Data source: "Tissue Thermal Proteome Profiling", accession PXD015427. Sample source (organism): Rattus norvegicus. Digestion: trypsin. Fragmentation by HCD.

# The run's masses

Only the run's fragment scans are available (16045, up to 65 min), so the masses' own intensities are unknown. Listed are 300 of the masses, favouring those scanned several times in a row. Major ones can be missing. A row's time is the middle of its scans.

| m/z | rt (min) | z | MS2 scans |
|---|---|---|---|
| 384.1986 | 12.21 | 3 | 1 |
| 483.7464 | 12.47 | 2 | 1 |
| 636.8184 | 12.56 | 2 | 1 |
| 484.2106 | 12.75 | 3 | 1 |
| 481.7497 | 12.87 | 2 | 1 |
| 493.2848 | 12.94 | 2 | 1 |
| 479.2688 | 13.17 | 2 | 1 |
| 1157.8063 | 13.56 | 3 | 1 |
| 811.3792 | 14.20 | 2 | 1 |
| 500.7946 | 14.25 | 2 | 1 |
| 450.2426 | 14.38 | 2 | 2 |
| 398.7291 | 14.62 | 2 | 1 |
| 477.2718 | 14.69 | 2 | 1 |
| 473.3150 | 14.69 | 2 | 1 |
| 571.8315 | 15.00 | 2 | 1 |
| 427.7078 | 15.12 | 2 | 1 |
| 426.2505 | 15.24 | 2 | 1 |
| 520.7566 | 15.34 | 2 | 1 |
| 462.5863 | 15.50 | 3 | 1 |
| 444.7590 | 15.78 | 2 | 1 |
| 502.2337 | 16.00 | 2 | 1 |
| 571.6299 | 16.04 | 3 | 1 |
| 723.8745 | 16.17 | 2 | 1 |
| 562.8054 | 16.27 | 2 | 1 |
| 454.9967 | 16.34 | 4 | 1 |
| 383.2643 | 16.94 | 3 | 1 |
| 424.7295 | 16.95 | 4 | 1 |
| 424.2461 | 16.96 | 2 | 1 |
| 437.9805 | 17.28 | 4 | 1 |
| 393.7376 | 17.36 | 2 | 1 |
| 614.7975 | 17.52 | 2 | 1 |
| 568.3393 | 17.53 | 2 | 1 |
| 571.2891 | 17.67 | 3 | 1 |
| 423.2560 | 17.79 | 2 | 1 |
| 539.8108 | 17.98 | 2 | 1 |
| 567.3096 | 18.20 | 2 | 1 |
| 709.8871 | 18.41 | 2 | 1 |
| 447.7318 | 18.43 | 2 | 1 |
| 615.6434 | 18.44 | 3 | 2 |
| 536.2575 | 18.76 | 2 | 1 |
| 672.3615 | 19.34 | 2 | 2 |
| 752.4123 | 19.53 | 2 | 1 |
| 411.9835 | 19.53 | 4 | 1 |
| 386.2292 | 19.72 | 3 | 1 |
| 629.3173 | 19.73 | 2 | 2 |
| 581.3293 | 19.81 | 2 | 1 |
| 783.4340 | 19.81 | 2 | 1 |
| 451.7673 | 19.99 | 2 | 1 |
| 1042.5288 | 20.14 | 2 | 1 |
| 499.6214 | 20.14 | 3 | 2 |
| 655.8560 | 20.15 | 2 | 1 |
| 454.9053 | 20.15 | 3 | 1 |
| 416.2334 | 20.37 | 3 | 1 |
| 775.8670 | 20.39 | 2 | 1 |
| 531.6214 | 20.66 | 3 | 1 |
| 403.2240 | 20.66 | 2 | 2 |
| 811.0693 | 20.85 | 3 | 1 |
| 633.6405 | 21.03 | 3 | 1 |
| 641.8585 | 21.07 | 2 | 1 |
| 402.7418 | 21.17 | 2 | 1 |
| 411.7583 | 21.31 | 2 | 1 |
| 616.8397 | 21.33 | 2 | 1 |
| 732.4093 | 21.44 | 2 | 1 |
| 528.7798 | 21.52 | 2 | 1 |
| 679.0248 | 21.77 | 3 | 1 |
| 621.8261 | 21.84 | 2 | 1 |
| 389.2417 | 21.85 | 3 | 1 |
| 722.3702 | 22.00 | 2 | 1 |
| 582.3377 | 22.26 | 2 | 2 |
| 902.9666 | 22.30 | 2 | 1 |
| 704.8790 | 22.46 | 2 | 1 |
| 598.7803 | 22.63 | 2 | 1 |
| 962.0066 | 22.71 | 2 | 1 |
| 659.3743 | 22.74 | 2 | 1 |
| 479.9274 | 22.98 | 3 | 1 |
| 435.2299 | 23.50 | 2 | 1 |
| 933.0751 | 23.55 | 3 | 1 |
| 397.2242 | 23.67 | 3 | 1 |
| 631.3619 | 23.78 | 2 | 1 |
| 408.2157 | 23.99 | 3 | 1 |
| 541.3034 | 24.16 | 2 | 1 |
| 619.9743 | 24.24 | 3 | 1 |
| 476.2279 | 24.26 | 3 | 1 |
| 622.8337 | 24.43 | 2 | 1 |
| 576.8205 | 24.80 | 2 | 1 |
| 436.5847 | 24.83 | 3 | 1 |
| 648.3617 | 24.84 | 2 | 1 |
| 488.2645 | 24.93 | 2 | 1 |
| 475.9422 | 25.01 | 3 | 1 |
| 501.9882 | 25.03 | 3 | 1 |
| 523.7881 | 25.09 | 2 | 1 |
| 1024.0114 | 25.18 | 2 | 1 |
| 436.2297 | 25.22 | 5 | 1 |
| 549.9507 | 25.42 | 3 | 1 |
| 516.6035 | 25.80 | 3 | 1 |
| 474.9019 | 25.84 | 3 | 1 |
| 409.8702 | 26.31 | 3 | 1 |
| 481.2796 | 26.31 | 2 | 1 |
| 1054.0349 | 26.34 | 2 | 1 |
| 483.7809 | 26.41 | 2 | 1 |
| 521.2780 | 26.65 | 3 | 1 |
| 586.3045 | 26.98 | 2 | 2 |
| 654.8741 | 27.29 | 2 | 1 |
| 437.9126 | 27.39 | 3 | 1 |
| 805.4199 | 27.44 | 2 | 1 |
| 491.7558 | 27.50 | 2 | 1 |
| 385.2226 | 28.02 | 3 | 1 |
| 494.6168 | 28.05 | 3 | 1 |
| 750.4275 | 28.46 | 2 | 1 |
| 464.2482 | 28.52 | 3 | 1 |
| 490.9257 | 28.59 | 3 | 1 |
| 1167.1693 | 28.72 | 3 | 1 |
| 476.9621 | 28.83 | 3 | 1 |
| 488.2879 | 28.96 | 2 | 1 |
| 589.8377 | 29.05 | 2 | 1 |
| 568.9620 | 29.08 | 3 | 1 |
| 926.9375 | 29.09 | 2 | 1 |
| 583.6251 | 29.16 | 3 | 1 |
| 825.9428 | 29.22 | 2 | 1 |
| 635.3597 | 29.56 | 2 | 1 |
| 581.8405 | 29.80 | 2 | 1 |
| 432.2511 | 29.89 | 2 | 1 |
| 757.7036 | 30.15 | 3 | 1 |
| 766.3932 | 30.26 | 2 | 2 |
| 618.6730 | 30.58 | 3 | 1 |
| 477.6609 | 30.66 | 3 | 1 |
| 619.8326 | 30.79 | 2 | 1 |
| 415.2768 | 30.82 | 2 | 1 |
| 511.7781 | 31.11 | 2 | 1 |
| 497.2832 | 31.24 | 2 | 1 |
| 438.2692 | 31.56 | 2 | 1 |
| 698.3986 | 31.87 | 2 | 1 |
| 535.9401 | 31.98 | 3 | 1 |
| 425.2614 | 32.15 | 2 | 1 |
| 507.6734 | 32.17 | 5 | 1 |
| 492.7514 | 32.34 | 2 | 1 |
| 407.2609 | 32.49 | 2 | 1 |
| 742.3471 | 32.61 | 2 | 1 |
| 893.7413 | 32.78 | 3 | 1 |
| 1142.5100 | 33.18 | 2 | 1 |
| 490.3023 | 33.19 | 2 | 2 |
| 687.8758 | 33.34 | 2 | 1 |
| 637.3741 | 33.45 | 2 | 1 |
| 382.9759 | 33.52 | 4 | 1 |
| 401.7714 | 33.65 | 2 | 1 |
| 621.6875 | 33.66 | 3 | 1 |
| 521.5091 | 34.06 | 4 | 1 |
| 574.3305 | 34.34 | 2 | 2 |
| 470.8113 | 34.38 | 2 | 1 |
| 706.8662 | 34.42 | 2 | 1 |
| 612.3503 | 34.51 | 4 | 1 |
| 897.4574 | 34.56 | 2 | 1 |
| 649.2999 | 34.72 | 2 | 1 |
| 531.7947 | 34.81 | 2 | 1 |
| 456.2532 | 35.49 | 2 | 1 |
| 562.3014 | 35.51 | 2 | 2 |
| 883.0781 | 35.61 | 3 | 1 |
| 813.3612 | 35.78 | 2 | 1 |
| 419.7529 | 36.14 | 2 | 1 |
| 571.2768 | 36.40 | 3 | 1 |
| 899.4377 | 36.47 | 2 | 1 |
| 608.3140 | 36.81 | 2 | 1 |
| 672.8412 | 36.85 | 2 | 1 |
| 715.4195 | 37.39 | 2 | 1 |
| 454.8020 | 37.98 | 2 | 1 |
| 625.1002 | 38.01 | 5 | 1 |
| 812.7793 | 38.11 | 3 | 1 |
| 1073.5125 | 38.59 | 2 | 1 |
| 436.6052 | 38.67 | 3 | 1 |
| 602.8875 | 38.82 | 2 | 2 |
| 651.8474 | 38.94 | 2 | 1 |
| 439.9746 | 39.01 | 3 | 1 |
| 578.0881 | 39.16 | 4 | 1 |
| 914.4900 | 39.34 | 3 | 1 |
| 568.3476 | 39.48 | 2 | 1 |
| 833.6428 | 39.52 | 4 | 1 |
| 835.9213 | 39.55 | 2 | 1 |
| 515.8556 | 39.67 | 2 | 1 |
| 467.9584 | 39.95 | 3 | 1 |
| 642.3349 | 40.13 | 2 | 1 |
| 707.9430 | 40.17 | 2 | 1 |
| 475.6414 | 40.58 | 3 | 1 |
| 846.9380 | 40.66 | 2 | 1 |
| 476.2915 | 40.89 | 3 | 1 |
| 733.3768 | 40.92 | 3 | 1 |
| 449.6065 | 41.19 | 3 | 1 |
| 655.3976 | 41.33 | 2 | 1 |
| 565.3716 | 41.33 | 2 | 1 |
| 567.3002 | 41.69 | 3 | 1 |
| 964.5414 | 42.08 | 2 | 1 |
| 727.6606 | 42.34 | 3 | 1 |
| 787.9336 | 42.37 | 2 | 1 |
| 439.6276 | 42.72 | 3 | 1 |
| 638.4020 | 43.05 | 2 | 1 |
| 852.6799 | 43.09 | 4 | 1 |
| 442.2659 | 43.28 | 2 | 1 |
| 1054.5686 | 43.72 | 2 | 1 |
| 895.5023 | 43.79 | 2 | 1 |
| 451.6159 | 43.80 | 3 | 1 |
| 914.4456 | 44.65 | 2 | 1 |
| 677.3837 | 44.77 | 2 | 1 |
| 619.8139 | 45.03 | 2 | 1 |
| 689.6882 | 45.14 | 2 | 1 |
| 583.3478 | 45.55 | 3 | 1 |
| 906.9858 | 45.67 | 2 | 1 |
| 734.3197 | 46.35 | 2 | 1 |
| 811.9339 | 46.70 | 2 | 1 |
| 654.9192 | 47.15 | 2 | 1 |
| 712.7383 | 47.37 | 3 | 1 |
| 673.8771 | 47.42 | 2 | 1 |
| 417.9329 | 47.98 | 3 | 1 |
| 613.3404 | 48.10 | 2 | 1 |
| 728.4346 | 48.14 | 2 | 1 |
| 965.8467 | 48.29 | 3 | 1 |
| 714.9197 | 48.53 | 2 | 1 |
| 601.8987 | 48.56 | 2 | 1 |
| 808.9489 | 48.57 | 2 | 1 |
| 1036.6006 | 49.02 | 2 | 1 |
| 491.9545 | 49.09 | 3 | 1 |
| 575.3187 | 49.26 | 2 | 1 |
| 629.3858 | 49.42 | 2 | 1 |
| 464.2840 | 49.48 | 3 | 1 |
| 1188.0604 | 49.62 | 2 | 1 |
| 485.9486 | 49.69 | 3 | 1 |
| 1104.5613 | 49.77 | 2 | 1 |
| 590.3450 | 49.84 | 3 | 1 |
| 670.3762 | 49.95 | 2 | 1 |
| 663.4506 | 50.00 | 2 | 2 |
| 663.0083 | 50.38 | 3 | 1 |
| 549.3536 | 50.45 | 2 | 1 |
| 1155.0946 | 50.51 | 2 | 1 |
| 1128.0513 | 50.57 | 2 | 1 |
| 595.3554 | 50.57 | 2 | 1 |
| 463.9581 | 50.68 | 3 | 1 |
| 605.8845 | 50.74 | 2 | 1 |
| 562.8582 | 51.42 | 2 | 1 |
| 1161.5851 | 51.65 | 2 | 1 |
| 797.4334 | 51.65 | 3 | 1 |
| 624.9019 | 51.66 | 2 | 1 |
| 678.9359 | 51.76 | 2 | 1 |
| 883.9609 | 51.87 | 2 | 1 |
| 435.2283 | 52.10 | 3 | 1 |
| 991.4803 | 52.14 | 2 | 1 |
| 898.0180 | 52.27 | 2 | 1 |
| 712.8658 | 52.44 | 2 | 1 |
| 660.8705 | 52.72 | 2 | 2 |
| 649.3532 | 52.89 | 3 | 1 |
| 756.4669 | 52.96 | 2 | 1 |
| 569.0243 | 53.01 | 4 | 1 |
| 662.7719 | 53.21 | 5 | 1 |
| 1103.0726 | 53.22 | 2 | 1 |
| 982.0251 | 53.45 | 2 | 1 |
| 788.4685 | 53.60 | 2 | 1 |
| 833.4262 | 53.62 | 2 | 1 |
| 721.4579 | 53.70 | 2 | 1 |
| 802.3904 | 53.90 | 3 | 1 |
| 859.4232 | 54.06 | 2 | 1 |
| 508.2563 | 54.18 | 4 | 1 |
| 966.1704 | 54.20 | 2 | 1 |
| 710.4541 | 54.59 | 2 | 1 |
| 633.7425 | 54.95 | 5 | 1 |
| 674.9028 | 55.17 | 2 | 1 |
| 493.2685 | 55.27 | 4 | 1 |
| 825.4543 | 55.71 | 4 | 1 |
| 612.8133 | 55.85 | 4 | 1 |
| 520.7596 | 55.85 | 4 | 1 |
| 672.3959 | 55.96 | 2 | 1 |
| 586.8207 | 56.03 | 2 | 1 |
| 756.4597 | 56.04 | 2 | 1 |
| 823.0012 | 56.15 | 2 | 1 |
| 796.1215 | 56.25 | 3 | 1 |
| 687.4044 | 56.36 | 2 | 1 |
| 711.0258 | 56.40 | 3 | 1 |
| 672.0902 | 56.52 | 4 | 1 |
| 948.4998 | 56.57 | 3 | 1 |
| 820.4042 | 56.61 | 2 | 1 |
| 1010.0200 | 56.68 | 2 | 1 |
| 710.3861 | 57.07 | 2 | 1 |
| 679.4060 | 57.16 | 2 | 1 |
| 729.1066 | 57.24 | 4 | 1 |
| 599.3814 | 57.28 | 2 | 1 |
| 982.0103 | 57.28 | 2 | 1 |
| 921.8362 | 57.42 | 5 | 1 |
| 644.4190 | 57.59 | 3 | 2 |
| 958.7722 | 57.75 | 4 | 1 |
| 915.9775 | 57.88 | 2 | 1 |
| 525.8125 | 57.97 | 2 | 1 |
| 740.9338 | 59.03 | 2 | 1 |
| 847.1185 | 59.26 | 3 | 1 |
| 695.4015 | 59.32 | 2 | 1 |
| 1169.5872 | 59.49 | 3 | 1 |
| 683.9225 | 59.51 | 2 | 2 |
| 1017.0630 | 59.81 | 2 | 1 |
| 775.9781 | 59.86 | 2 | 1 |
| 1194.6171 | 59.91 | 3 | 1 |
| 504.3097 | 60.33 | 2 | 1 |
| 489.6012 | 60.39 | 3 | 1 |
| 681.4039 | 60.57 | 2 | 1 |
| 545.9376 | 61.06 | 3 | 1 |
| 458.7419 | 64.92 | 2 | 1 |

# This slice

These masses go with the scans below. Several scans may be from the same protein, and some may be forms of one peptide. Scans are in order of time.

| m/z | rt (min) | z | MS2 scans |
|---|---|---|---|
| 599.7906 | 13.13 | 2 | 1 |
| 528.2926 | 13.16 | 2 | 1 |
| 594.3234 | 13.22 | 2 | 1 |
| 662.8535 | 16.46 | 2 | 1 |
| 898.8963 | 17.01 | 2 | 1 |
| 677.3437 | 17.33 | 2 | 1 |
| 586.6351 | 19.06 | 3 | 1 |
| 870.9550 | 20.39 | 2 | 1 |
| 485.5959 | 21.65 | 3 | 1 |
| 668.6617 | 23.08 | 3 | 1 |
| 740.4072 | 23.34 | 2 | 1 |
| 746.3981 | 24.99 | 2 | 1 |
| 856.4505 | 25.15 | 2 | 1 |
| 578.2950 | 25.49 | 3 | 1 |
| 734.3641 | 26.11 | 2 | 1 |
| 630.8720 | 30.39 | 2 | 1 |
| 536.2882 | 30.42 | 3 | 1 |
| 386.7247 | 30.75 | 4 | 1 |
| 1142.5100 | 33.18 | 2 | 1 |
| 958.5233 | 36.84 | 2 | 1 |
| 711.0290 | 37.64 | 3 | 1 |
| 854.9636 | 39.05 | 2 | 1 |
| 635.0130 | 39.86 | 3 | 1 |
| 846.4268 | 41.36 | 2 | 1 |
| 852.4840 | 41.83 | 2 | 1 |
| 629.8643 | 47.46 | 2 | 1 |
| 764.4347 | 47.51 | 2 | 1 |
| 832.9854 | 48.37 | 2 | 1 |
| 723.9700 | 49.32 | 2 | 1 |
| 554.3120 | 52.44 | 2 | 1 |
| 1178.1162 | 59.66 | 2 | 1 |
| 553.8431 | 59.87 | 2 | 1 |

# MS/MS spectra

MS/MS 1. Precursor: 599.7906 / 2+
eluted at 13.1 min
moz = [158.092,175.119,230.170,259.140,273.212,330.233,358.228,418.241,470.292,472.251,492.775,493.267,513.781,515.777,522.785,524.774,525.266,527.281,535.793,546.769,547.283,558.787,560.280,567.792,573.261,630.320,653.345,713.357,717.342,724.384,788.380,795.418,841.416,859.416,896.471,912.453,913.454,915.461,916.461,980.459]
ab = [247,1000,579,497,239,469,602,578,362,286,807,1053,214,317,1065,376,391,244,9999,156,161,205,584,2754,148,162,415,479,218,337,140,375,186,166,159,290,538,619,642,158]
Interpreted peaks:
ion	m/z
y1	175.119
y4	418.241
y5	547.283
b1	358.228
y1-NH3	158.092
y2-NH3	259.140
y6-CH4SO	630.320
b4-CH4SO	717.342
b5-CH4SO	788.380
b6-CH4SO	859.416
a1	330.233
p-CH4SO²⁺	567.792
cleaved tag	230.170
Plausible peptides: {"(tmt)-QM(ox)M(ox)EAATR": "fairly high, 90%"}
Protein: U4/U6 small nuclear ribonucleoprotein Prp3 (Prpf3, A0A8I6GK69)

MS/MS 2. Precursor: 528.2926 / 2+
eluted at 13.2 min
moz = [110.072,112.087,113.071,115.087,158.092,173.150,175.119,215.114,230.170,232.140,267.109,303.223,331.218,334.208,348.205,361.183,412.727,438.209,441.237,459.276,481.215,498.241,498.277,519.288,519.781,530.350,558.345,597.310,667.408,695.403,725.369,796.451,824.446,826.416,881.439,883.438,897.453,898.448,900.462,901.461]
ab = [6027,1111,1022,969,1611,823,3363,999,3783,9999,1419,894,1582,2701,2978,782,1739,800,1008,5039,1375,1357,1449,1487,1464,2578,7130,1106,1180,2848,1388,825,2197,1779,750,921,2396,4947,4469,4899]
Interpreted peaks:
ion	m/z
y1	175.119
y2	232.140
y3	361.183
y4	498.241
y5	597.310
y6	725.369
b1	331.218
b2	459.276
b3	558.345
b4	695.403
b4²⁺	348.205
b5	824.446
b5²⁺	412.727
b6²⁺	441.237
y1-NH3	158.092
y2-NH3	215.114
y4-NH3	481.215
a1	303.223
a3	530.350
a4	667.408
a5	796.451
p-H2O²⁺	519.288
p-NH3²⁺	519.781
int. HE	267.109
imm. H	110.072
imm. R-NH3	112.087
cleaved tag	230.170
Plausible peptides: {"(tmt)-TQVHEGR": "high, 99%"}
Protein: Heparan sulfate proteoglycan 2 (Hspg2, F1LTJ5)

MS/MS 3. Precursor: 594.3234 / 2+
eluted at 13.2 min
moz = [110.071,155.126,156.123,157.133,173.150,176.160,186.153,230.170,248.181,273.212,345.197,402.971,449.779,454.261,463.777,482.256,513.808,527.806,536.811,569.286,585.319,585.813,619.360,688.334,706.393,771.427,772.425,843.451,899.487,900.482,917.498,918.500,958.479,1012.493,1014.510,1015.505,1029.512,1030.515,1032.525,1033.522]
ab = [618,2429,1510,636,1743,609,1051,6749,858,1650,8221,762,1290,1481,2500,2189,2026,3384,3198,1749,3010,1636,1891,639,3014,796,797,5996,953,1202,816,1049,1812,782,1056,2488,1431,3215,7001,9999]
Interpreted peaks: -
Plausible peptides: no confident match

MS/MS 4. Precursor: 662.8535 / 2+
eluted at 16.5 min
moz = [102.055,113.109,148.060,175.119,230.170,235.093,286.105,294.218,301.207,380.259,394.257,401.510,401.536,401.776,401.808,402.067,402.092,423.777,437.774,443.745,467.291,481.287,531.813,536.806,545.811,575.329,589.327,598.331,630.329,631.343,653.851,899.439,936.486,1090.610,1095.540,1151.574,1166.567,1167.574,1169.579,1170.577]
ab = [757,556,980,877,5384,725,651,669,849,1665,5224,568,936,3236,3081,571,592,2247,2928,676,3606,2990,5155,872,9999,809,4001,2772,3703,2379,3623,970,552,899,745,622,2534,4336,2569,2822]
Interpreted peaks: -
Plausible peptides: no reliable match

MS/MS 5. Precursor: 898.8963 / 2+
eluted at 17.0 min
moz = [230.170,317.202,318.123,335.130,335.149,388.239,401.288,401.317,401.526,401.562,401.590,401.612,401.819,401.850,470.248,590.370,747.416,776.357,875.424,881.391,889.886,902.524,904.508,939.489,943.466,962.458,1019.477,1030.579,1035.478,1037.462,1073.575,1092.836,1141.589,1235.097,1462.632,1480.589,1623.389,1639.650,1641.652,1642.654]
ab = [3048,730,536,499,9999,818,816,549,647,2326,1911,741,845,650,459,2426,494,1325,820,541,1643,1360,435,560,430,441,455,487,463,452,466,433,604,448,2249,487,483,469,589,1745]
Interpreted peaks:
ion	m/z
y2	335.149
y16	1480.589
b1	317.202
b2	388.239
b7	776.357
b8	875.424
b9	962.458
b10	1019.477
b15	1462.632
y2-NH3	318.123
p-H2O²⁺	889.886
cleaved tag	230.170
Plausible peptides: {"(tmt)-SAGC(cam)GGGVSGPGSSDC(cam)R": "fairly high, 90%"}
Protein: RAB2, member RAS oncogene family-like (Ralgdsl2, A0ABZ3NN63)

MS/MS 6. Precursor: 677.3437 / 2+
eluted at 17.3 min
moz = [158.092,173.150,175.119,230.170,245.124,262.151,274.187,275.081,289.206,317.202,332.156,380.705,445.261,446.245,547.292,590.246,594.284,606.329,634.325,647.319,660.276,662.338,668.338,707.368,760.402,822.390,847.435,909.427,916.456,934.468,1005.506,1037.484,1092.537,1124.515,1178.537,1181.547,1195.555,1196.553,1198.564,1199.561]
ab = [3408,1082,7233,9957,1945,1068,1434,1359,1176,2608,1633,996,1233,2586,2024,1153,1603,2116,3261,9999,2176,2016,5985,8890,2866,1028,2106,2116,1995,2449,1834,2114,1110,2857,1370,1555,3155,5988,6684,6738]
Interpreted peaks:
ion	m/z
y1	175.119
y2	262.151
y6	594.284
y7	707.368
y8	822.390
y9	909.427
y10	1037.484
b1	317.202
b2	445.261
b4	647.319
b5	760.402
b6	847.435
b7	934.468
b8	1005.506
b9	1092.537
y1-NH3	158.092
y2-NH3	245.124
y3-NH3	332.156
b7-H2O	916.456
a1	289.206
p-H2O²⁺	668.338
cleaved tag	230.170
Plausible peptides: {"(tmt)-SQSDLSSASSR": "high, 99%"}
Protein: Phosphatase and actin regulator (Phactr2, A0A8I5ZSY0)

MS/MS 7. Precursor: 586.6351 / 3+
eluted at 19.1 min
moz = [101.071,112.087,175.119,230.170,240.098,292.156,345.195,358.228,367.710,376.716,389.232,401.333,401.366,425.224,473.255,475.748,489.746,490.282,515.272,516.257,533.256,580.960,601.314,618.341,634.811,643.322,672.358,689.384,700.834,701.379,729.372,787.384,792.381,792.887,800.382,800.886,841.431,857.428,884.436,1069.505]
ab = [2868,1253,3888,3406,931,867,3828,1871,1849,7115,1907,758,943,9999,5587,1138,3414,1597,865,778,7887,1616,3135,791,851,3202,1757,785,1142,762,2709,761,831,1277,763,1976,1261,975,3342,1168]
Interpreted peaks:
ion	m/z
y1	175.119
y5	689.384
y5²⁺	345.195
y10²⁺	643.322
y11²⁺	700.834
b1	358.228
b2	473.255
b3	601.314
b4	729.372
b5	857.428
b7	1069.505
y4-H2O	515.272
y4-NH3	516.257
y5-NH3	672.358
y6-NH3	787.384
y7-NH3	884.436
y10-NH3²⁺	634.811
a4	701.379
p-NH3³⁺	580.960
imm. Q	101.071
imm. R-NH3	112.087
cleaved tag	230.170
Plausible peptides: {"(tmt)-QDQQQPDRPFNR": "high, 99%"}
Protein: PHD finger protein 3 (Phf3, D3ZKI5)

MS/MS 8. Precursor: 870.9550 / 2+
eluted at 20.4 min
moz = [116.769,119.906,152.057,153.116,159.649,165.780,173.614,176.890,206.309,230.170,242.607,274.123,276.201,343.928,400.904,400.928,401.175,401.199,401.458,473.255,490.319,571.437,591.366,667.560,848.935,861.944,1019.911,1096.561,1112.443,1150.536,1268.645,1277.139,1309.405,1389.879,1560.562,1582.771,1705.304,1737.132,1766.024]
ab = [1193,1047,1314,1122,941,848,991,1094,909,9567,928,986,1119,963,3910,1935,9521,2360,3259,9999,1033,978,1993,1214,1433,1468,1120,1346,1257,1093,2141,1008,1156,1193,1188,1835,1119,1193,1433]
Interpreted peaks:
ion	m/z
y3	490.319
y4	591.366
y9	1096.561
y11	1268.645
b3	473.255
b10	1150.536
p-H2O²⁺	861.944
cleaved tag	230.170
Plausible peptides: {"(tmt)-AGDATTTSSETGGK(tmt)": "fairly high, 90%"}
Protein: Biorientation of chromosomes in cell division 1-like 1 (Bod1l1, M0RC54)

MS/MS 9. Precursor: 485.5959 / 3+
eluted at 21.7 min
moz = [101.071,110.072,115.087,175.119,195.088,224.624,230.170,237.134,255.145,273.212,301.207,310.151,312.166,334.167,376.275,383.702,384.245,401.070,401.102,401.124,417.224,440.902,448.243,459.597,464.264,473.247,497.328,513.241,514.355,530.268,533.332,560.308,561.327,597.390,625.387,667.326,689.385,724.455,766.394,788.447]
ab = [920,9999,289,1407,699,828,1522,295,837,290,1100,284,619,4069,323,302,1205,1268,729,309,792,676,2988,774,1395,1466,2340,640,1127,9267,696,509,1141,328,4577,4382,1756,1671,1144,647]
Interpreted peaks:
ion	m/z
y1	175.119
y5	473.247
y6	530.268
y7	667.326
y7²⁺	334.167
y8	766.394
y8²⁺	383.702
b1	301.207
b2	448.243
b3	561.327
b4	689.385
b5	788.447
y2-NH3	255.145
y3-NH3	312.166
y6-NH3	513.241
b2-CH4SO	384.245
b3-CH4SO	497.328
b4-CH4SO	625.387
b5-CH4SO	724.455
a1	273.212
a3	533.332
p-CH4SO³⁺	464.264
int. HG	195.088
int. VH	237.134
imm. Q	101.071
imm. H	110.072
cleaved tag	230.170
Plausible peptides: {"(tmt)-AM(ox)LQVHGGSGPR": "high, 99%"}
Protein: Heparan sulfate proteoglycan 2 (Hspg2, F1LTJ5)

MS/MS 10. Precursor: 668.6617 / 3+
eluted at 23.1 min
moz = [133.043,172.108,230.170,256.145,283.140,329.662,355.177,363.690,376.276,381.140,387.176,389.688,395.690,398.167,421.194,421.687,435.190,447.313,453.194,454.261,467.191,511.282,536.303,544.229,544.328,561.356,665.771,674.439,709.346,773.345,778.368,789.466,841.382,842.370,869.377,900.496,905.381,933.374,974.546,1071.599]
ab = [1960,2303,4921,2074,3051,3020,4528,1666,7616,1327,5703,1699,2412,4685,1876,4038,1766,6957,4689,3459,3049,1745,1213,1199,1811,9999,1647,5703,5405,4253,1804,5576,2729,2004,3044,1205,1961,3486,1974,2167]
Interpreted peaks:
ion	m/z
y1	376.276
y2	447.313
y3	561.356
y4	674.439
y5	789.466
y7	974.546
y8	1071.599
y8²⁺	536.303
b2	454.261
b3	511.282
b3²⁺	256.145
b4²⁺	329.662
b5	773.345
b5²⁺	387.176
b6	933.374
b6²⁺	467.191
b8²⁺	544.229
b10²⁺	665.771
y3-NH3	544.328
y6-NH3	900.496
b5-CH4SO	709.346
b6-CH4SO	869.377
a6	905.381
int. PGQ	283.140
int. PGQD	398.167
imm. C(cam)	133.043
cleaved tag	230.170
Plausible peptides: {"(tmt)-SHGM(ox)DC(cam)PGQDLNAK(tmt)": "high, 99%"}
Protein: Biorientation of chromosomes in cell division 1-like 1 (Bod1l1, M0RC54)

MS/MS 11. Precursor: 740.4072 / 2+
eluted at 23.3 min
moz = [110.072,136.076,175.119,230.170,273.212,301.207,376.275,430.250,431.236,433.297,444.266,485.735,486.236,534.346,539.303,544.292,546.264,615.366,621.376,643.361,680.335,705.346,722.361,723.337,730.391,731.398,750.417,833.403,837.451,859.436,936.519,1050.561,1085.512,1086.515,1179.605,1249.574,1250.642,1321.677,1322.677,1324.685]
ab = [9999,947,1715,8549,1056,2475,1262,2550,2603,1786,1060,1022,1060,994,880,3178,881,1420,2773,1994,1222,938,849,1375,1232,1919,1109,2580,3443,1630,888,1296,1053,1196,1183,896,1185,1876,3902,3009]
Interpreted peaks:
ion	m/z
y1	376.275
y2	433.297
y3	534.346
y4	621.376
y5	750.417
y6	837.451
y7	936.519
y8	1050.561
y9	1179.605
b1	301.207
b2	430.250
b3	544.292
b4	643.361
b5	730.391
b6	859.436
a1	273.212
a4	615.366
p-H2O²⁺	731.398
cleaved tag	230.170
Plausible peptides: {"(tmt)-AENVSESTGK(tmt)": "high, 99%"}
Protein: PHD finger protein 3 (Phf3, D3ZKI5)
Likely interfering peptide: (tmt)-VDC(cam)TQHYAVC(cam)SEHQVR, 3+, precursor 740.02. Ions: y1 175.119, b2 444.266, y4 539.303, b4 705.346, b5 833.403, y9 1085.512

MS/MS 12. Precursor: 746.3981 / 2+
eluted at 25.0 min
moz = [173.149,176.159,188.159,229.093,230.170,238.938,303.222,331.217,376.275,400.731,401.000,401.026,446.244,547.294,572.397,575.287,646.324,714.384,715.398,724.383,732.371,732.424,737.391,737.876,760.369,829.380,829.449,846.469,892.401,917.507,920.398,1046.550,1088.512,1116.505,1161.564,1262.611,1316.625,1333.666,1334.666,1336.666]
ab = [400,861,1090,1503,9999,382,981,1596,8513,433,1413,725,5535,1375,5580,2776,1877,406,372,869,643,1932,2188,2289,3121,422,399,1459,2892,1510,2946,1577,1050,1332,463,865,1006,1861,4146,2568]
Interpreted peaks:
ion	m/z
y1	376.275
y3	572.397
y4	732.424
y5	846.469
y6	917.507
y7	1046.550
b1	331.217
b2	446.244
b3	575.287
b4	646.324
b5	760.369
b6	920.398
y4-NH3	715.398
y5-NH3	829.449
a1	303.222
a3	547.294
a5	732.371
a6	892.401
p-H2O²⁺	737.391
p-NH3²⁺	737.876
cleaved tag	230.170
Plausible peptides: {"(tmt)-TDEANC(cam)PVK(tmt)": "high, 99%"}
Protein: Heparan sulfate proteoglycan 2 (Hspg2, F1LTJ5)

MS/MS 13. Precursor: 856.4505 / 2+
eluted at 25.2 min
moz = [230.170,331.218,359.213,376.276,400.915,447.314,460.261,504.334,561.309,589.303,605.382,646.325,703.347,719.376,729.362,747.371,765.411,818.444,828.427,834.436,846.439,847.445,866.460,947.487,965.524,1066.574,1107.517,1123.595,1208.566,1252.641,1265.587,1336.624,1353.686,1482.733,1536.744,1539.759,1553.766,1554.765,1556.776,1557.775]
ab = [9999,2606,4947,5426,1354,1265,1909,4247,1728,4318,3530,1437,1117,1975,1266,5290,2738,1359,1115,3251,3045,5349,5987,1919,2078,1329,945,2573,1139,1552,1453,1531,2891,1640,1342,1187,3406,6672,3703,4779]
Interpreted peaks:
ion	m/z
y1	376.276
y2	447.314
y3	504.334
y4	605.382
y5	765.411
y6	866.460
y7	965.524
y8	1066.574
y9	1123.595
y10	1252.641
y11	1353.686
b1	359.213
b2	460.261
b3	589.303
b4	646.325
b5	747.371
b6	846.439
b7	947.487
b8	1107.517
b9	1208.566
b10	1265.587
b11	1336.624
b5-H2O	729.362
b6-H2O	828.427
a1	331.218
a3	561.309
a5	719.376
a6	818.444
p-H2O²⁺	847.445
cleaved tag	230.170
Plausible peptides: {"(tmt)-ETEGTVTC(cam)TGAK(tmt)": "high, 99%"}
Protein: Biorientation of chromosomes in cell division 1-like 1 (Bod1l1, M0RC54)

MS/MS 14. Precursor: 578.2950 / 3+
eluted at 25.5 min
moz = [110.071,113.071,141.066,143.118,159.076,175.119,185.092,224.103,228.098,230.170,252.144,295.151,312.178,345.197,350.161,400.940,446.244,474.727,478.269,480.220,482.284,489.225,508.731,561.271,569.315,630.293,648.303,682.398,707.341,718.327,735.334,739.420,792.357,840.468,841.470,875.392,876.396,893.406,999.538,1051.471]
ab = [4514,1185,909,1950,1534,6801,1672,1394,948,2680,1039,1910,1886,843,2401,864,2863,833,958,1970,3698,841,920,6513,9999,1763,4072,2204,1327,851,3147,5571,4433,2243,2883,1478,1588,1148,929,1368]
Interpreted peaks:
ion	m/z
y1	175.119
y2	312.178
y4	482.284
y5	569.315
y6	682.398
y7	739.420
y8	840.468
b2	446.244
b3	561.271
b4	648.303
b5	735.334
b6	792.357
b7	893.406
b9	1051.471
y2-NH3	295.151
b4-H2O	630.293
b7-H2O	875.392
a5	707.341
int. GT-H2O	141.066
int. GT	159.076
imm. H	110.071
cleaved tag	230.170
b7-H2O isotope	876.396
Plausible peptides: {"(tmt)-SEDSSGTTGLSGLHR": "high, 99%"}
Protein: Polybromo 1 (Pbrm1, A0A8I5ZMW9)

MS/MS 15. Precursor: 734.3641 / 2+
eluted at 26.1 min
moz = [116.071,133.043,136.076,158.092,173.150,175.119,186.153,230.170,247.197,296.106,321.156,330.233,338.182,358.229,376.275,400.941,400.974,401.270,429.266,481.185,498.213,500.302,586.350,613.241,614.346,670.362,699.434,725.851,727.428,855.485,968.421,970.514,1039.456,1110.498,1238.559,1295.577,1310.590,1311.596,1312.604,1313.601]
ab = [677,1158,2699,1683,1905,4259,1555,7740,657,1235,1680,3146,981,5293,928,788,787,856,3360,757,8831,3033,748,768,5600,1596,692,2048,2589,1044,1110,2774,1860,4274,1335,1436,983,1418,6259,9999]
Interpreted peaks:
ion	m/z
y1	175.119
y2	338.182
y3	498.213
y4	613.241
y7	968.421
y8	1039.456
y9	1110.498
b1	358.229
b2	429.266
b3	500.302
b4	614.346
b5	727.428
b6	855.485
b7	970.514
y1-NH3	158.092
y2-NH3	321.156
y3-NH3	481.185
a1	330.233
a2	401.270
a4	586.350
a5	699.434
p-NH3²⁺	725.851
imm. C(cam)	133.043
imm. Y	136.076
cleaved tag	230.170
Plausible peptides: {"(tmt)-QAANLQDC(cam)YR": "high, 99%"}
Protein: DNA mismatch repair protein Msh2 (Msh2, P54275)

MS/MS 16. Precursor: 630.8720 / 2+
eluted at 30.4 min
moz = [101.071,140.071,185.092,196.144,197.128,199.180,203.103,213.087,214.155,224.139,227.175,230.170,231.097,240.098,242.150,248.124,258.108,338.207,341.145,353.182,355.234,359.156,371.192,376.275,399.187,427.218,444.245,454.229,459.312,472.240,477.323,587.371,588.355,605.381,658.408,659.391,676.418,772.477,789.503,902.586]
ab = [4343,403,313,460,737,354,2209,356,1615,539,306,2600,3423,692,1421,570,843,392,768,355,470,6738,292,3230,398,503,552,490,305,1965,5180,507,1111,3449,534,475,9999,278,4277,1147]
Interpreted peaks:
ion	m/z
y1	376.275
y2	477.323
y3	605.381
y4	676.418
y5	789.503
y6	902.586
b2	231.097
b3	359.156
b4	472.240
y2-H2O	459.312
y3-H2O	587.371
y3-NH3	588.355
y4-H2O	658.408
y4-NH3	659.391
y5-NH3	772.477
b2-H2O	213.087
b3-H2O	341.145
b4-H2O	454.229
a2	203.103
a4	444.245
int. LI-CO	199.180
int. QL-CO	214.155
int. LI	227.175
int. EQ-H2O	240.098
int. QL	242.150
int. EQ	258.108
int. EQL-H2O	353.182
int. QLI	355.234
int. EQL	371.192
imm. Q	101.071
cleaved tag	230.170
Plausible peptides: {"TEQLIAQTK(tmt)": "high, 99%"}
Protein: Neurolysin, mitochondrial (Nln, P42676)

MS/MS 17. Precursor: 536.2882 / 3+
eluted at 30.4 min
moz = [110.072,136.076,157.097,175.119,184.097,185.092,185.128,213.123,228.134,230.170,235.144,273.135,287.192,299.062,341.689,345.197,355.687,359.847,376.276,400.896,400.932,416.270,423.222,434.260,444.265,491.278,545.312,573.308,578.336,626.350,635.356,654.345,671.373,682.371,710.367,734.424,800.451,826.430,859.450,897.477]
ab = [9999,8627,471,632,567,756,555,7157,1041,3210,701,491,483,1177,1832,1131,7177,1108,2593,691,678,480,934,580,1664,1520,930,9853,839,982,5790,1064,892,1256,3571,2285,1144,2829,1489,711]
Interpreted peaks:
ion	m/z
y1	376.276
y3	578.336
y4	635.356
y5	734.424
b1	345.197
b2	444.265
b3	573.308
b4	710.367
b4²⁺	355.687
a2	416.270
a3	545.312
a4	682.371
int. VG	157.097
imm. H	110.072
imm. Y	136.076
cleaved tag	230.170
Plausible peptides: {"(tmt)-DVEHYVGSDK(tmt)": "high, 99%"}
Protein: Histone lysine demethylase PHF8 (Phf8, D4AD31)

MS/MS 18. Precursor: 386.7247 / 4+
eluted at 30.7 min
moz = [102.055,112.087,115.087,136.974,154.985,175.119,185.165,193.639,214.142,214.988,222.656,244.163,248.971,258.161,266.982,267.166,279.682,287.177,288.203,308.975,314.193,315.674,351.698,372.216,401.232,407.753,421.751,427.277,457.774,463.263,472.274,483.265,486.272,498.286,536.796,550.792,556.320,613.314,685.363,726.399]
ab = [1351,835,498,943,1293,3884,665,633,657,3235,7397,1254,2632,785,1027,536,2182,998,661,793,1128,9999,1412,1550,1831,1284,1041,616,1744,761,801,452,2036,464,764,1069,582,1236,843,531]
Interpreted peaks:
ion	m/z
y1	175.119
y3²⁺	222.656
y4²⁺	287.177
y5²⁺	351.698
y6²⁺	401.232
y7²⁺	457.774
b1²⁺	193.639
b2²⁺	258.161
b3²⁺	315.674
b4²⁺	372.216
b5²⁺	421.751
b6²⁺	486.272
b7²⁺	550.792
y2-NH3	314.193
y3-NH3	427.277
y3-NH3²⁺	214.142
y4-NH3	556.320
y5-NH3	685.363
b2-NH3	498.286
b3-NH3	613.314
b4-NH3	726.399
imm. E	102.055
imm. R-NH3	112.087
Plausible peptides: {"(tmt)-REDLVEEIRR": "high, 99%"}
Protein: Histidine--tRNA ligase, cytoplasmic (Hars1, Q4QQV4)

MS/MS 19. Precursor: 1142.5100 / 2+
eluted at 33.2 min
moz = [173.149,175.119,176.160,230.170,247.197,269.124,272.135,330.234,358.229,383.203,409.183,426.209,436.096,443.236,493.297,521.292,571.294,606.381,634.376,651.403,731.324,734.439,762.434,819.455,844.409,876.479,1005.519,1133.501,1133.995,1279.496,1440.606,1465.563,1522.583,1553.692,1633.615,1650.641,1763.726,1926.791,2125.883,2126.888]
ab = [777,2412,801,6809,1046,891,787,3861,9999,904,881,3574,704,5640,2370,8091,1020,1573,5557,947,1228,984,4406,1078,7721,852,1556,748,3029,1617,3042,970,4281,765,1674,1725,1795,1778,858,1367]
Interpreted peaks:
ion	m/z
y1	175.119
y4	443.236
y5	571.294
y6	731.324
y7	844.409
y10	1279.496
y12	1465.563
y13	1522.583
y14	1650.641
y15	1763.726
y16	1926.791
b1	358.229
b2	521.292
b3	634.376
b4	762.434
b5	819.455
b6	876.479
b7	1005.519
b10	1440.606
b11	1553.692
y2-NH3	272.135
y4-NH3	426.209
y14-NH3	1633.615
a1	330.234
a2	493.297
a3	606.381
a4	734.439
p-H2O²⁺	1133.501
p-NH3²⁺	1133.995
int. PGN	269.124
int. C(cam)C(cam)D	436.096
cleaved tag	230.170
Plausible peptides: {"(tmt)-QYLQGGEC(cam)C(cam)DLC(cam)QPGNR": "high, 99%"}
Protein: Tumor necrosis factor receptor superfamily member 5 (Cd40, A0A8I6AHI1)

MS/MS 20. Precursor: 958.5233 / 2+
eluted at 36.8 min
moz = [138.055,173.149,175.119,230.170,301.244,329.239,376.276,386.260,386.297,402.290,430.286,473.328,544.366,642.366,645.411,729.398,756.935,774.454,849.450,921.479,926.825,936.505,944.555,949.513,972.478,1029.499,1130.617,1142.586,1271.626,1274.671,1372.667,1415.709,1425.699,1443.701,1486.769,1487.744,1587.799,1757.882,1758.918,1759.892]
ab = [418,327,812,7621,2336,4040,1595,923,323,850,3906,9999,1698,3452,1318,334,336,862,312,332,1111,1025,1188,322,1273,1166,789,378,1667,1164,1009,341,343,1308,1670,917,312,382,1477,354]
Interpreted peaks:
ion	m/z
y1	376.276
y2	473.328
y3	544.366
y4	645.411
y5	774.454
y7	944.555
y9	1130.617
y11	1274.671
y13	1486.769
y14	1587.799
b1	329.239
b2	430.286
b4	642.366
b5	729.398
b8	972.478
b9	1029.499
b10	1142.586
b11	1271.626
b12	1372.667
b13	1443.701
b13-H2O	1425.699
a1	301.244
a2	402.290
a13	1415.709
p-H2O²⁺	949.513
cleaved tag	230.170
Plausible peptides: {"(tmt)-VTPDSGGEGLETAPK(tmt)": "high, 99%"}
Protein: Biorientation of chromosomes in cell division 1-like 1 (Bod1l1, M0RC54)

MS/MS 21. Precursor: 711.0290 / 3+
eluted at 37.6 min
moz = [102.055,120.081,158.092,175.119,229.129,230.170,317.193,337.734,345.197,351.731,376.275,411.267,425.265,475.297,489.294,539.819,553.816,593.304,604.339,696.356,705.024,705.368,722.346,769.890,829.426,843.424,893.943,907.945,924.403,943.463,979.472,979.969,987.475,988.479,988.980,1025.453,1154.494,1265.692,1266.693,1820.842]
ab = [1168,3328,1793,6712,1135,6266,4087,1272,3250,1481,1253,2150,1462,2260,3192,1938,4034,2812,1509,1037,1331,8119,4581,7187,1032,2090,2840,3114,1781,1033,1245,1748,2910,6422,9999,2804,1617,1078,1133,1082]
Interpreted peaks:
ion	m/z
y1	175.119
y3	317.193
y5	593.304
y6	722.346
y8	924.403
y9	1025.453
y10	1154.494
y13²⁺	893.943
b1	345.197
b2²⁺	351.731
b3²⁺	425.265
b4²⁺	489.294
b5²⁺	553.816
b6²⁺	604.339
b8²⁺	705.368
b9²⁺	769.890
b10²⁺	843.424
b11²⁺	907.945
b12²⁺	943.463
y1-NH3	158.092
y2-NH3	229.129
p-H2O³⁺	705.024
imm. E	102.055
imm. F	120.081
cleaved tag	230.170
Plausible peptides: {"(tmt)-DK(tmt)FQETSDEFEAAR": "high, 99%"}
Protein: Structural maintenance of chromosomes protein 1A (Smc1a, Q9Z1M9)

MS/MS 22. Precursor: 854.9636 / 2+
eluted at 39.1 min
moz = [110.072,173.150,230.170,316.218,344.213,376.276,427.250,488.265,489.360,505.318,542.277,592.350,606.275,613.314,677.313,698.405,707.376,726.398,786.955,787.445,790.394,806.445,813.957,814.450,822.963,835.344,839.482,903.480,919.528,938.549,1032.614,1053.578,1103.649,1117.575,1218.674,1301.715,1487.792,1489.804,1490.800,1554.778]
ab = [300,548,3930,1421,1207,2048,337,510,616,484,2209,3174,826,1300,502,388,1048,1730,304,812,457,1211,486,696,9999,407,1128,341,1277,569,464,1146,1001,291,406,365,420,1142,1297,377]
Interpreted peaks:
ion	m/z
y1	376.276
y2	505.318
y3	592.350
y4	707.376
y5	806.445
y6	919.528
y7	1032.614
y8	1103.649
y9	1218.674
b1	344.213
b3	606.275
b4	677.313
b5	790.394
b6	903.480
b8	1117.575
y10-CH4SO	1301.715
b2-CH4SO	427.250
b3-CH4SO	542.277
b4-CH4SO	613.314
b5-CH4SO	726.398
b6-CH4SO	839.482
b7-CH4SO	938.549
b8-CH4SO	1053.578
a1	316.218
p-CH4SO²⁺	822.963
cleaved tag	230.170
Plausible peptides: {"(tmt)-NM(ox)DAIIVDSEK(tmt)": "high, 99%"}
Protein: Structural maintenance of chromosomes protein 1A (Smc1a, Q9Z1M9)

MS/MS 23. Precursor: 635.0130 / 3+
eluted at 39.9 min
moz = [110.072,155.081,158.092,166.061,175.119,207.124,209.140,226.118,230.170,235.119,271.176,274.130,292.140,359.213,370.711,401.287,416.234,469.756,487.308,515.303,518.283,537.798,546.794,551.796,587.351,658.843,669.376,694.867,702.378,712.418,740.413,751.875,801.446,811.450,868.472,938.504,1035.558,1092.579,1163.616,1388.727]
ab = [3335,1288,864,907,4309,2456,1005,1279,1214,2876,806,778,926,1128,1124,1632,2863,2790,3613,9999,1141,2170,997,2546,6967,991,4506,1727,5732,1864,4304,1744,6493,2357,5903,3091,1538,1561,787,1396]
Interpreted peaks:
ion	m/z
y1	175.119
y3	401.287
y5	587.351
y6	702.378
y7	801.446
y8	938.504
y8²⁺	469.756
y9	1035.558
y9²⁺	518.283
y10	1092.579
y10²⁺	546.794
y11	1163.616
y14	1388.727
y14²⁺	694.867
b1	359.213
b2	416.234
b3	515.303
b5	669.376
b6	740.413
b7	811.450
b8	868.472
b10²⁺	551.796
b12²⁺	658.843
b14²⁺	751.875
y1-NH3	158.092
y2-NH3	271.176
a3	487.308
a6	712.418
int. PG	155.081
int. PH-CO	207.124
int. PGA	226.118
int. PH	235.119
int. GPH	292.140
imm. H	110.072
cleaved tag	230.170
Plausible peptides: {"(tmt)-EGVPGAAGPHVDGELLR": "high, 99%"}
Protein: GRIP1-associated protein 1 (Gripap1, Q9JHZ4)

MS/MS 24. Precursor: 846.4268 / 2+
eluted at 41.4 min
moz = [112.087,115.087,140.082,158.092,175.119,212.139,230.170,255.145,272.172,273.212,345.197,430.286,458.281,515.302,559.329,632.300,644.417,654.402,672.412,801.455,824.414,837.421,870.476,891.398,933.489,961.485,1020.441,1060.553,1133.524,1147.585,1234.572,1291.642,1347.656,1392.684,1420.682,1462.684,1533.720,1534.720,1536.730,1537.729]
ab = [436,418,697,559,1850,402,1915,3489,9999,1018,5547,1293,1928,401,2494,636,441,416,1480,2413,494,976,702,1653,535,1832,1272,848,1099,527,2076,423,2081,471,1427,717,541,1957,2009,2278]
Interpreted peaks:
ion	m/z
y1	175.119
y2	272.172
y6	632.300
y8	891.398
y9	1020.441
y10	1133.524
y11	1234.572
y12	1347.656
b1	345.197
b2	458.281
b3	559.329
b4	672.412
b5	801.455
b6	961.485
b7	1060.553
b8	1147.585
b10	1291.642
b11	1420.682
y1-NH3	158.092
y2-NH3	255.145
b4-H2O	654.402
a2	430.286
a4	644.417
a6	933.489
a11	1392.684
p-H2O²⁺	837.421
imm. R-NH3	112.087
cleaved tag	230.170
Plausible peptides: {"(tmt)-DITLEC(cam)VSSGEPR": "high, 99%"}
Protein: Heparan sulfate proteoglycan 2 (Hspg2, F1LTJ5)

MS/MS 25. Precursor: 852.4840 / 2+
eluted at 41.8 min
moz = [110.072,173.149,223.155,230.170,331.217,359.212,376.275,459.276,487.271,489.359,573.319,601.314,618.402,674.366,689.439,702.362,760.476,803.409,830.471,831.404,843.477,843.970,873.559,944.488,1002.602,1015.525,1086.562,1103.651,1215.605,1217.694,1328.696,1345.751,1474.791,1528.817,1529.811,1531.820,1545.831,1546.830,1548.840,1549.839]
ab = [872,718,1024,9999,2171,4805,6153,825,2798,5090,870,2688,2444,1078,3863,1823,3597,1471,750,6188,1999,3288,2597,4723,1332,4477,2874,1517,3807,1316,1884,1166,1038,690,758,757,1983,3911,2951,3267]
Interpreted peaks:
ion	m/z
y1	376.275
y2	489.359
y3	618.402
y4	689.439
y5	760.476
y6	873.559
y7	1002.602
y8	1103.651
y9	1217.694
y10	1345.751
b1	359.212
b2	487.271
b3	601.314
b4	702.362
b5	831.404
b6	944.488
b7	1015.525
b8	1086.562
b9	1215.605
b10	1328.696
a1	331.217
a2	459.276
a3	573.319
a4	674.366
a5	803.409
p-H2O²⁺	843.477
p-NH3²⁺	843.970
cleaved tag	230.170
Plausible peptides: {"(tmt)-EQNTELAAELK(tmt)": "high, 99%"}
Protein: GRIP1-associated protein 1 (Gripap1, Q9JHZ4)

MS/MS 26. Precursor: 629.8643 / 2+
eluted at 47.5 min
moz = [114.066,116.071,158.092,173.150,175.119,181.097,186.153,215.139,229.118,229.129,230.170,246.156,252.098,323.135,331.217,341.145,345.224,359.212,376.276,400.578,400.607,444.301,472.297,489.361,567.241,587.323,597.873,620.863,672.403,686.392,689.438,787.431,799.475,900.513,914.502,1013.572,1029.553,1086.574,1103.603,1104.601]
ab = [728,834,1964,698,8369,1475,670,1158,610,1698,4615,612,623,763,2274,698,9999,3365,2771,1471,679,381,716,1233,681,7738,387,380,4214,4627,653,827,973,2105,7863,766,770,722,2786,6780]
Interpreted peaks:
ion	m/z
y1	175.119
y2	246.156
y3	345.224
y6	672.403
y7	787.431
y8	900.513
b1	359.212
b2	472.297
b3	587.323
b4	686.392
b5	799.475
b6	914.502
b7	1013.572
y1-NH3	158.092
y2-NH3	229.129
a1	331.217
a2	444.301
p-H2O²⁺	620.863
int. ID	229.118
cleaved tag	230.170
Plausible peptides: {"(tmt)-EIDVIDVAR": "high, 99%"}
Protein: Histone lysine demethylase PHF8 (Phf8, D4AD31)

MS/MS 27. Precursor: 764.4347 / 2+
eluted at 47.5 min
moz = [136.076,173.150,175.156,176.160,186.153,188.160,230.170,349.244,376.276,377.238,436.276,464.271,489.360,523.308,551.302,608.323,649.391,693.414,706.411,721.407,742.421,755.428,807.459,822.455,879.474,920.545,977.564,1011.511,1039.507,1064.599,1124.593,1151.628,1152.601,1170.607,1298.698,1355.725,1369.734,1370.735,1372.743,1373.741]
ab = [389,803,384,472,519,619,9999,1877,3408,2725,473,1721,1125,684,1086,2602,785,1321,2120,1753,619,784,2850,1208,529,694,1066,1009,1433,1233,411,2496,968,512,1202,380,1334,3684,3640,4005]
Interpreted peaks:
ion	m/z
y1	376.276
y2	489.360
y3	649.391
y4	706.411
y5	807.459
y6	920.545
y7	977.564
y8	1064.599
y9	1151.628
b1	377.238
b2	464.271
b3	551.302
b4	608.323
b5	721.407
b6	822.455
b7	879.474
b8	1039.507
b9	1152.601
a1	349.244
a2	436.276
a3	523.308
a5	693.414
a8	1011.511
a9	1124.593
p-H2O²⁺	755.428
cleaved tag	230.170
Plausible peptides: {"(tmt)-FSSGITGC(cam)LK(tmt)": "high, 99%"}
Protein: Heparan sulfate proteoglycan 2 (Hspg2, F1LTJ5)

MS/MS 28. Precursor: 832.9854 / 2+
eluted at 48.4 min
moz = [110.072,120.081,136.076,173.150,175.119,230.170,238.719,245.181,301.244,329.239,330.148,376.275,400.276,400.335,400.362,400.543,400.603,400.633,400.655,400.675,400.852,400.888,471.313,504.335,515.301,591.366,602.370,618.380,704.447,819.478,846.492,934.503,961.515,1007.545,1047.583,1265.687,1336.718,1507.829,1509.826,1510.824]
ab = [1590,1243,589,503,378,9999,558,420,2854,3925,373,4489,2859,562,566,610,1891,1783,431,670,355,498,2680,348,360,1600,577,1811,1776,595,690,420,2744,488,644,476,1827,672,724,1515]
Interpreted peaks:
ion	m/z
y1	376.275
y2	504.335
y3	591.366
y4	704.447
y5	819.478
y6	934.503
y7	1047.583
y9	1265.687
y10	1336.718
b1	329.239
b2	400.276
b3	471.313
b4	618.380
b6	846.492
b7	961.515
a1	301.244
imm. F	120.081
cleaved tag	230.170
Plausible peptides: {"(tmt)-VAAFLDDLSQK(tmt)": "high, 99%"}
Protein: Neurolysin, mitochondrial (Nln, P42676)

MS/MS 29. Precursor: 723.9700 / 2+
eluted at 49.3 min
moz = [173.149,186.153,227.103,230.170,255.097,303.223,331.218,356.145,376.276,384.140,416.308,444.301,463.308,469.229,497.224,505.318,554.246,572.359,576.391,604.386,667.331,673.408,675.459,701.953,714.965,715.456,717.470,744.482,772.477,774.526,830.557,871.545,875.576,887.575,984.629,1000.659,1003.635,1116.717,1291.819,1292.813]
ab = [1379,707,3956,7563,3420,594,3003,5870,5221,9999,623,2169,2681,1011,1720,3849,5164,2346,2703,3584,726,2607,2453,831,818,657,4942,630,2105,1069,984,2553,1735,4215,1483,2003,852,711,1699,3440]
Interpreted peaks:
ion	m/z
y1	376.276
y2	463.308
y3	576.391
y4	675.459
y5	774.526
y6	875.576
y7	1003.635
y8	1116.717
b1	331.218
b2	444.301
b3	572.359
b4	673.408
b5	772.477
b6	871.545
b7	984.629
a1	303.223
a2	416.308
a5	744.482
p-H2O²⁺	714.965
p-NH3²⁺	715.456
cleaved tag	230.170
Plausible peptides: {"(tmt)-TLQTVVLSK(tmt)": "high, 99%"}
Protein: DNA mismatch repair protein Msh2 (Msh2, P54275)

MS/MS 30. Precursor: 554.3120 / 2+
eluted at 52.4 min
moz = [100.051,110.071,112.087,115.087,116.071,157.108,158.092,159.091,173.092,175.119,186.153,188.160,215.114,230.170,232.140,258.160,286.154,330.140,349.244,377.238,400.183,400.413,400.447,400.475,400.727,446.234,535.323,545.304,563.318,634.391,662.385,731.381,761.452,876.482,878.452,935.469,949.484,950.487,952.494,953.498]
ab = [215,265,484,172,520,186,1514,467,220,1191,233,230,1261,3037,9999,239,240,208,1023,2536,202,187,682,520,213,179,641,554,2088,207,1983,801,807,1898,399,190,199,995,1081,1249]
Interpreted peaks:
ion	m/z
y1	175.119
y2	232.140
y4	446.234
y5	545.304
y6	731.381
b1	377.238
b2	563.318
b3	662.385
b4	761.452
b5	876.482
y1-H2O	157.108
y1-NH3	158.092
y2-NH3	215.114
y3-NH3	330.140
a1	349.244
a2	535.323
a3	634.391
int. WV-CO	258.160
int. WV	286.154
imm. R-NH3	112.087
imm. W	159.091
cleaved tag	230.170
Plausible peptides: {"(tmt)-FWVVDGR": "high, 99%"}
Protein: spleen exonuclease (Pld4, A6KBW2)

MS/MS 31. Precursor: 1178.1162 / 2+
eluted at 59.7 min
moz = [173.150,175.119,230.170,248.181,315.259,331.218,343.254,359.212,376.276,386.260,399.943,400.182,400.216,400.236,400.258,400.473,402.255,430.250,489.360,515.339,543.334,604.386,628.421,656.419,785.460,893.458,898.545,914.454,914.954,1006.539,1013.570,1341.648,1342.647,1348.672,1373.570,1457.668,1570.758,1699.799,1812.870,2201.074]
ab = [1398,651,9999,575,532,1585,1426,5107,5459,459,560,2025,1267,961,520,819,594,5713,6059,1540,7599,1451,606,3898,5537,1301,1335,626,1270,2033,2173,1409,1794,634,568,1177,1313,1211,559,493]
Interpreted peaks:
ion	m/z
y1	376.276
y2	489.360
y3	604.386
y5	893.458
y6	1006.539
y9	1341.648
b1	359.212
b2	430.250
b3	543.334
b4	656.419
b5	785.460
b6	898.545
b7	1013.570
b10	1348.672
a1	331.218
a2	402.255
a3	515.339
a4	628.421
cleaved tag	230.170
y9 isotope	1342.647
Plausible peptides: {"(tmt)-EALIEIDYGDLC(cam)EDLK(tmt) picked at isotope +1": "high, 99%"}
Protein: Structural maintenance of chromosomes protein 1A (Smc1a, Q9Z1M9)

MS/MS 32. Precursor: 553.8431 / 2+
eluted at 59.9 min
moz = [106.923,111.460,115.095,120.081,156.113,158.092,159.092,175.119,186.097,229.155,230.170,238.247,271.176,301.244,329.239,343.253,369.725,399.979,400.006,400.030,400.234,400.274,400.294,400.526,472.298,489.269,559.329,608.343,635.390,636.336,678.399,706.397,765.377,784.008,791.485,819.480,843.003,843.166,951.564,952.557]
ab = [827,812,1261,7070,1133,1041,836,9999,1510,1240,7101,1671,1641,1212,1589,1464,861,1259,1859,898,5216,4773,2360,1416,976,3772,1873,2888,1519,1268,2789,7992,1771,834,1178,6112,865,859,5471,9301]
Interpreted peaks:
ion	m/z
y1	175.119
y5	635.390
b1	343.253
b2	472.298
b3	559.329
b4	706.397
b5	819.480
y1-NH3	158.092
y2-NH3	271.176
a4	678.399
a5	791.485
imm. F	120.081
cleaved tag	230.170
Plausible peptides: {"(tmt)-LESFLLR": "fairly high, 95%"}
Protein: RAB2, member RAS oncogene family-like (Ralgdsl2, A0ABZ3NN63)

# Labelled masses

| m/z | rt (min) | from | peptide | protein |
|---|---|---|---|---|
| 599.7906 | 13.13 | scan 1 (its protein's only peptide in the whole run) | (tmt)-QM(ox)M(ox)EAATR | Prpf3 (rests on one peptide) |
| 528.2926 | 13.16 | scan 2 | (tmt)-TQVHEGR | Hspg2 |
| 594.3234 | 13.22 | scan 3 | unknown | - |
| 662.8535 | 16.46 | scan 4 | unknown | - |
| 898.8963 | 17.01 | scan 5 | (tmt)-SAGC(cam)GGGVSGPGSSDC(cam)R | Ralgdsl2 |
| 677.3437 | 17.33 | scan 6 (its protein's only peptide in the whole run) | (tmt)-SQSDLSSASSR | Phactr2 (rests on one peptide) |
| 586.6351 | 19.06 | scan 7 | (tmt)-QDQQQPDRPFNR | Phf3 |
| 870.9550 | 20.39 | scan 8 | (tmt)-AGDATTTSSETGGK(tmt) | Bod1l1 |
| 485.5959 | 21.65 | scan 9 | (tmt)-AM(ox)LQVHGGSGPR | Hspg2 |
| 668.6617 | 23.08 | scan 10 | (tmt)-SHGM(ox)DC(cam)PGQDLNAK(tmt) | Bod1l1 |
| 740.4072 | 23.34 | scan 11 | (tmt)-AENVSESTGK(tmt) | Phf3 |
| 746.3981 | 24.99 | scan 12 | (tmt)-TDEANC(cam)PVK(tmt) | Hspg2 |
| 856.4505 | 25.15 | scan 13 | (tmt)-ETEGTVTC(cam)TGAK(tmt) | Bod1l1 |
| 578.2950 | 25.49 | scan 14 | (tmt)-SEDSSGTTGLSGLHR | Pbrm1 |
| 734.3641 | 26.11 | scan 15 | (tmt)-QAANLQDC(cam)YR | Msh2 |
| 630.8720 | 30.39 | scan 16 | TEQLIAQTK(tmt) | Nln |
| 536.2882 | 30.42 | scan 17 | (tmt)-DVEHYVGSDK(tmt) | Phf8 |
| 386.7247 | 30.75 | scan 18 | (tmt)-REDLVEEIRR | Hars1 |
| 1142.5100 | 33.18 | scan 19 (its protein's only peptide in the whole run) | (tmt)-QYLQGGEC(cam)C(cam)DLC(cam)QPGNR | Cd40 (rests on one peptide) |
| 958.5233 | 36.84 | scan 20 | (tmt)-VTPDSGGEGLETAPK(tmt) | Bod1l1 |
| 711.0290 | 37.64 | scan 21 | (tmt)-DK(tmt)FQETSDEFEAAR | Smc1a |
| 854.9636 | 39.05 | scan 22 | (tmt)-NM(ox)DAIIVDSEK(tmt) | Smc1a |
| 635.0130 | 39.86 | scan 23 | (tmt)-EGVPGAAGPHVDGELLR | Gripap1 |
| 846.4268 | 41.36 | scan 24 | (tmt)-DITLEC(cam)VSSGEPR | Hspg2 |
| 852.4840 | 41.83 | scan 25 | (tmt)-EQNTELAAELK(tmt) | Gripap1 |
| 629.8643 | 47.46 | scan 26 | (tmt)-EIDVIDVAR | Phf8 |
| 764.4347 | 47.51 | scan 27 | (tmt)-FSSGITGC(cam)LK(tmt) | Hspg2 |
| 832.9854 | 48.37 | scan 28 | (tmt)-VAAFLDDLSQK(tmt) | Nln |
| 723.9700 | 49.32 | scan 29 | (tmt)-TLQTVVLSK(tmt) | Msh2 |
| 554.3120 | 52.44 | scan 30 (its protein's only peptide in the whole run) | (tmt)-FWVVDGR | Pld4 (rests on one peptide) |
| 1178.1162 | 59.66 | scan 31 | (tmt)-EALIEIDYGDLC(cam)EDLK(tmt) picked at isotope +1 | Smc1a |
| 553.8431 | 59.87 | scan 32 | (tmt)-LESFLLR | Ralgdsl2 |

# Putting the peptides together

- Scans 2, 9, 12, 24 and 27: 5 peptides of Heparan sulfate proteoglycan 2 (Hspg2, F1LTJ5). These scans cover residues 370-378, 1961-1972, 1980-1986, 3142-3154 and 4365-4374 of its 4408 residues.
- Scans 5 and 32: 2 peptides of RAB2, member RAS oncogene family-like (Ralgdsl2, A0ABZ3NN63). These scans cover residues 185-191 and 635-651 of its 778 residues.
- Scans 7 and 11: 2 peptides of PHD finger protein 3 (Phf3, D3ZKI5). These scans cover residues 1510-1519 and 1885-1896 of its 2020 residues.
- Scans 8, 10, 13 and 20: 4 peptides of Biorientation of chromosomes in cell division 1-like 1 (Bod1l1, M0RC54). These scans cover residues 261-275, 1520-1533, 1703-1714 and 2395-2408 of its 3039 residues.
- Scans 15 and 29: 2 peptides of DNA mismatch repair protein Msh2 (Msh2, P54275). These scans cover residues 74-82 and 397-406 of its 933 residues.
- Scans 16 and 28: 2 peptides of Neurolysin, mitochondrial (Nln, P42676). These scans cover residues 61-69 and 315-325 of its 704 residues.
- Scans 17 and 26: 2 peptides of Histone lysine demethylase PHF8 (Phf8, D4AD31). These scans cover residues 146-164 of its 1023 residues.
- Scans 21, 22 and 31: 3 peptides of Structural maintenance of chromosomes protein 1A (Smc1a, Q9Z1M9). These scans cover residues 541-551, 976-991 and 1036-1049 of its 1233 residues.
- Scans 23 and 25: 2 peptides of GRIP1-associated protein 1 (Gripap1, Q9JHZ4). These scans cover residues 119-135 and 357-367 of its 837 residues.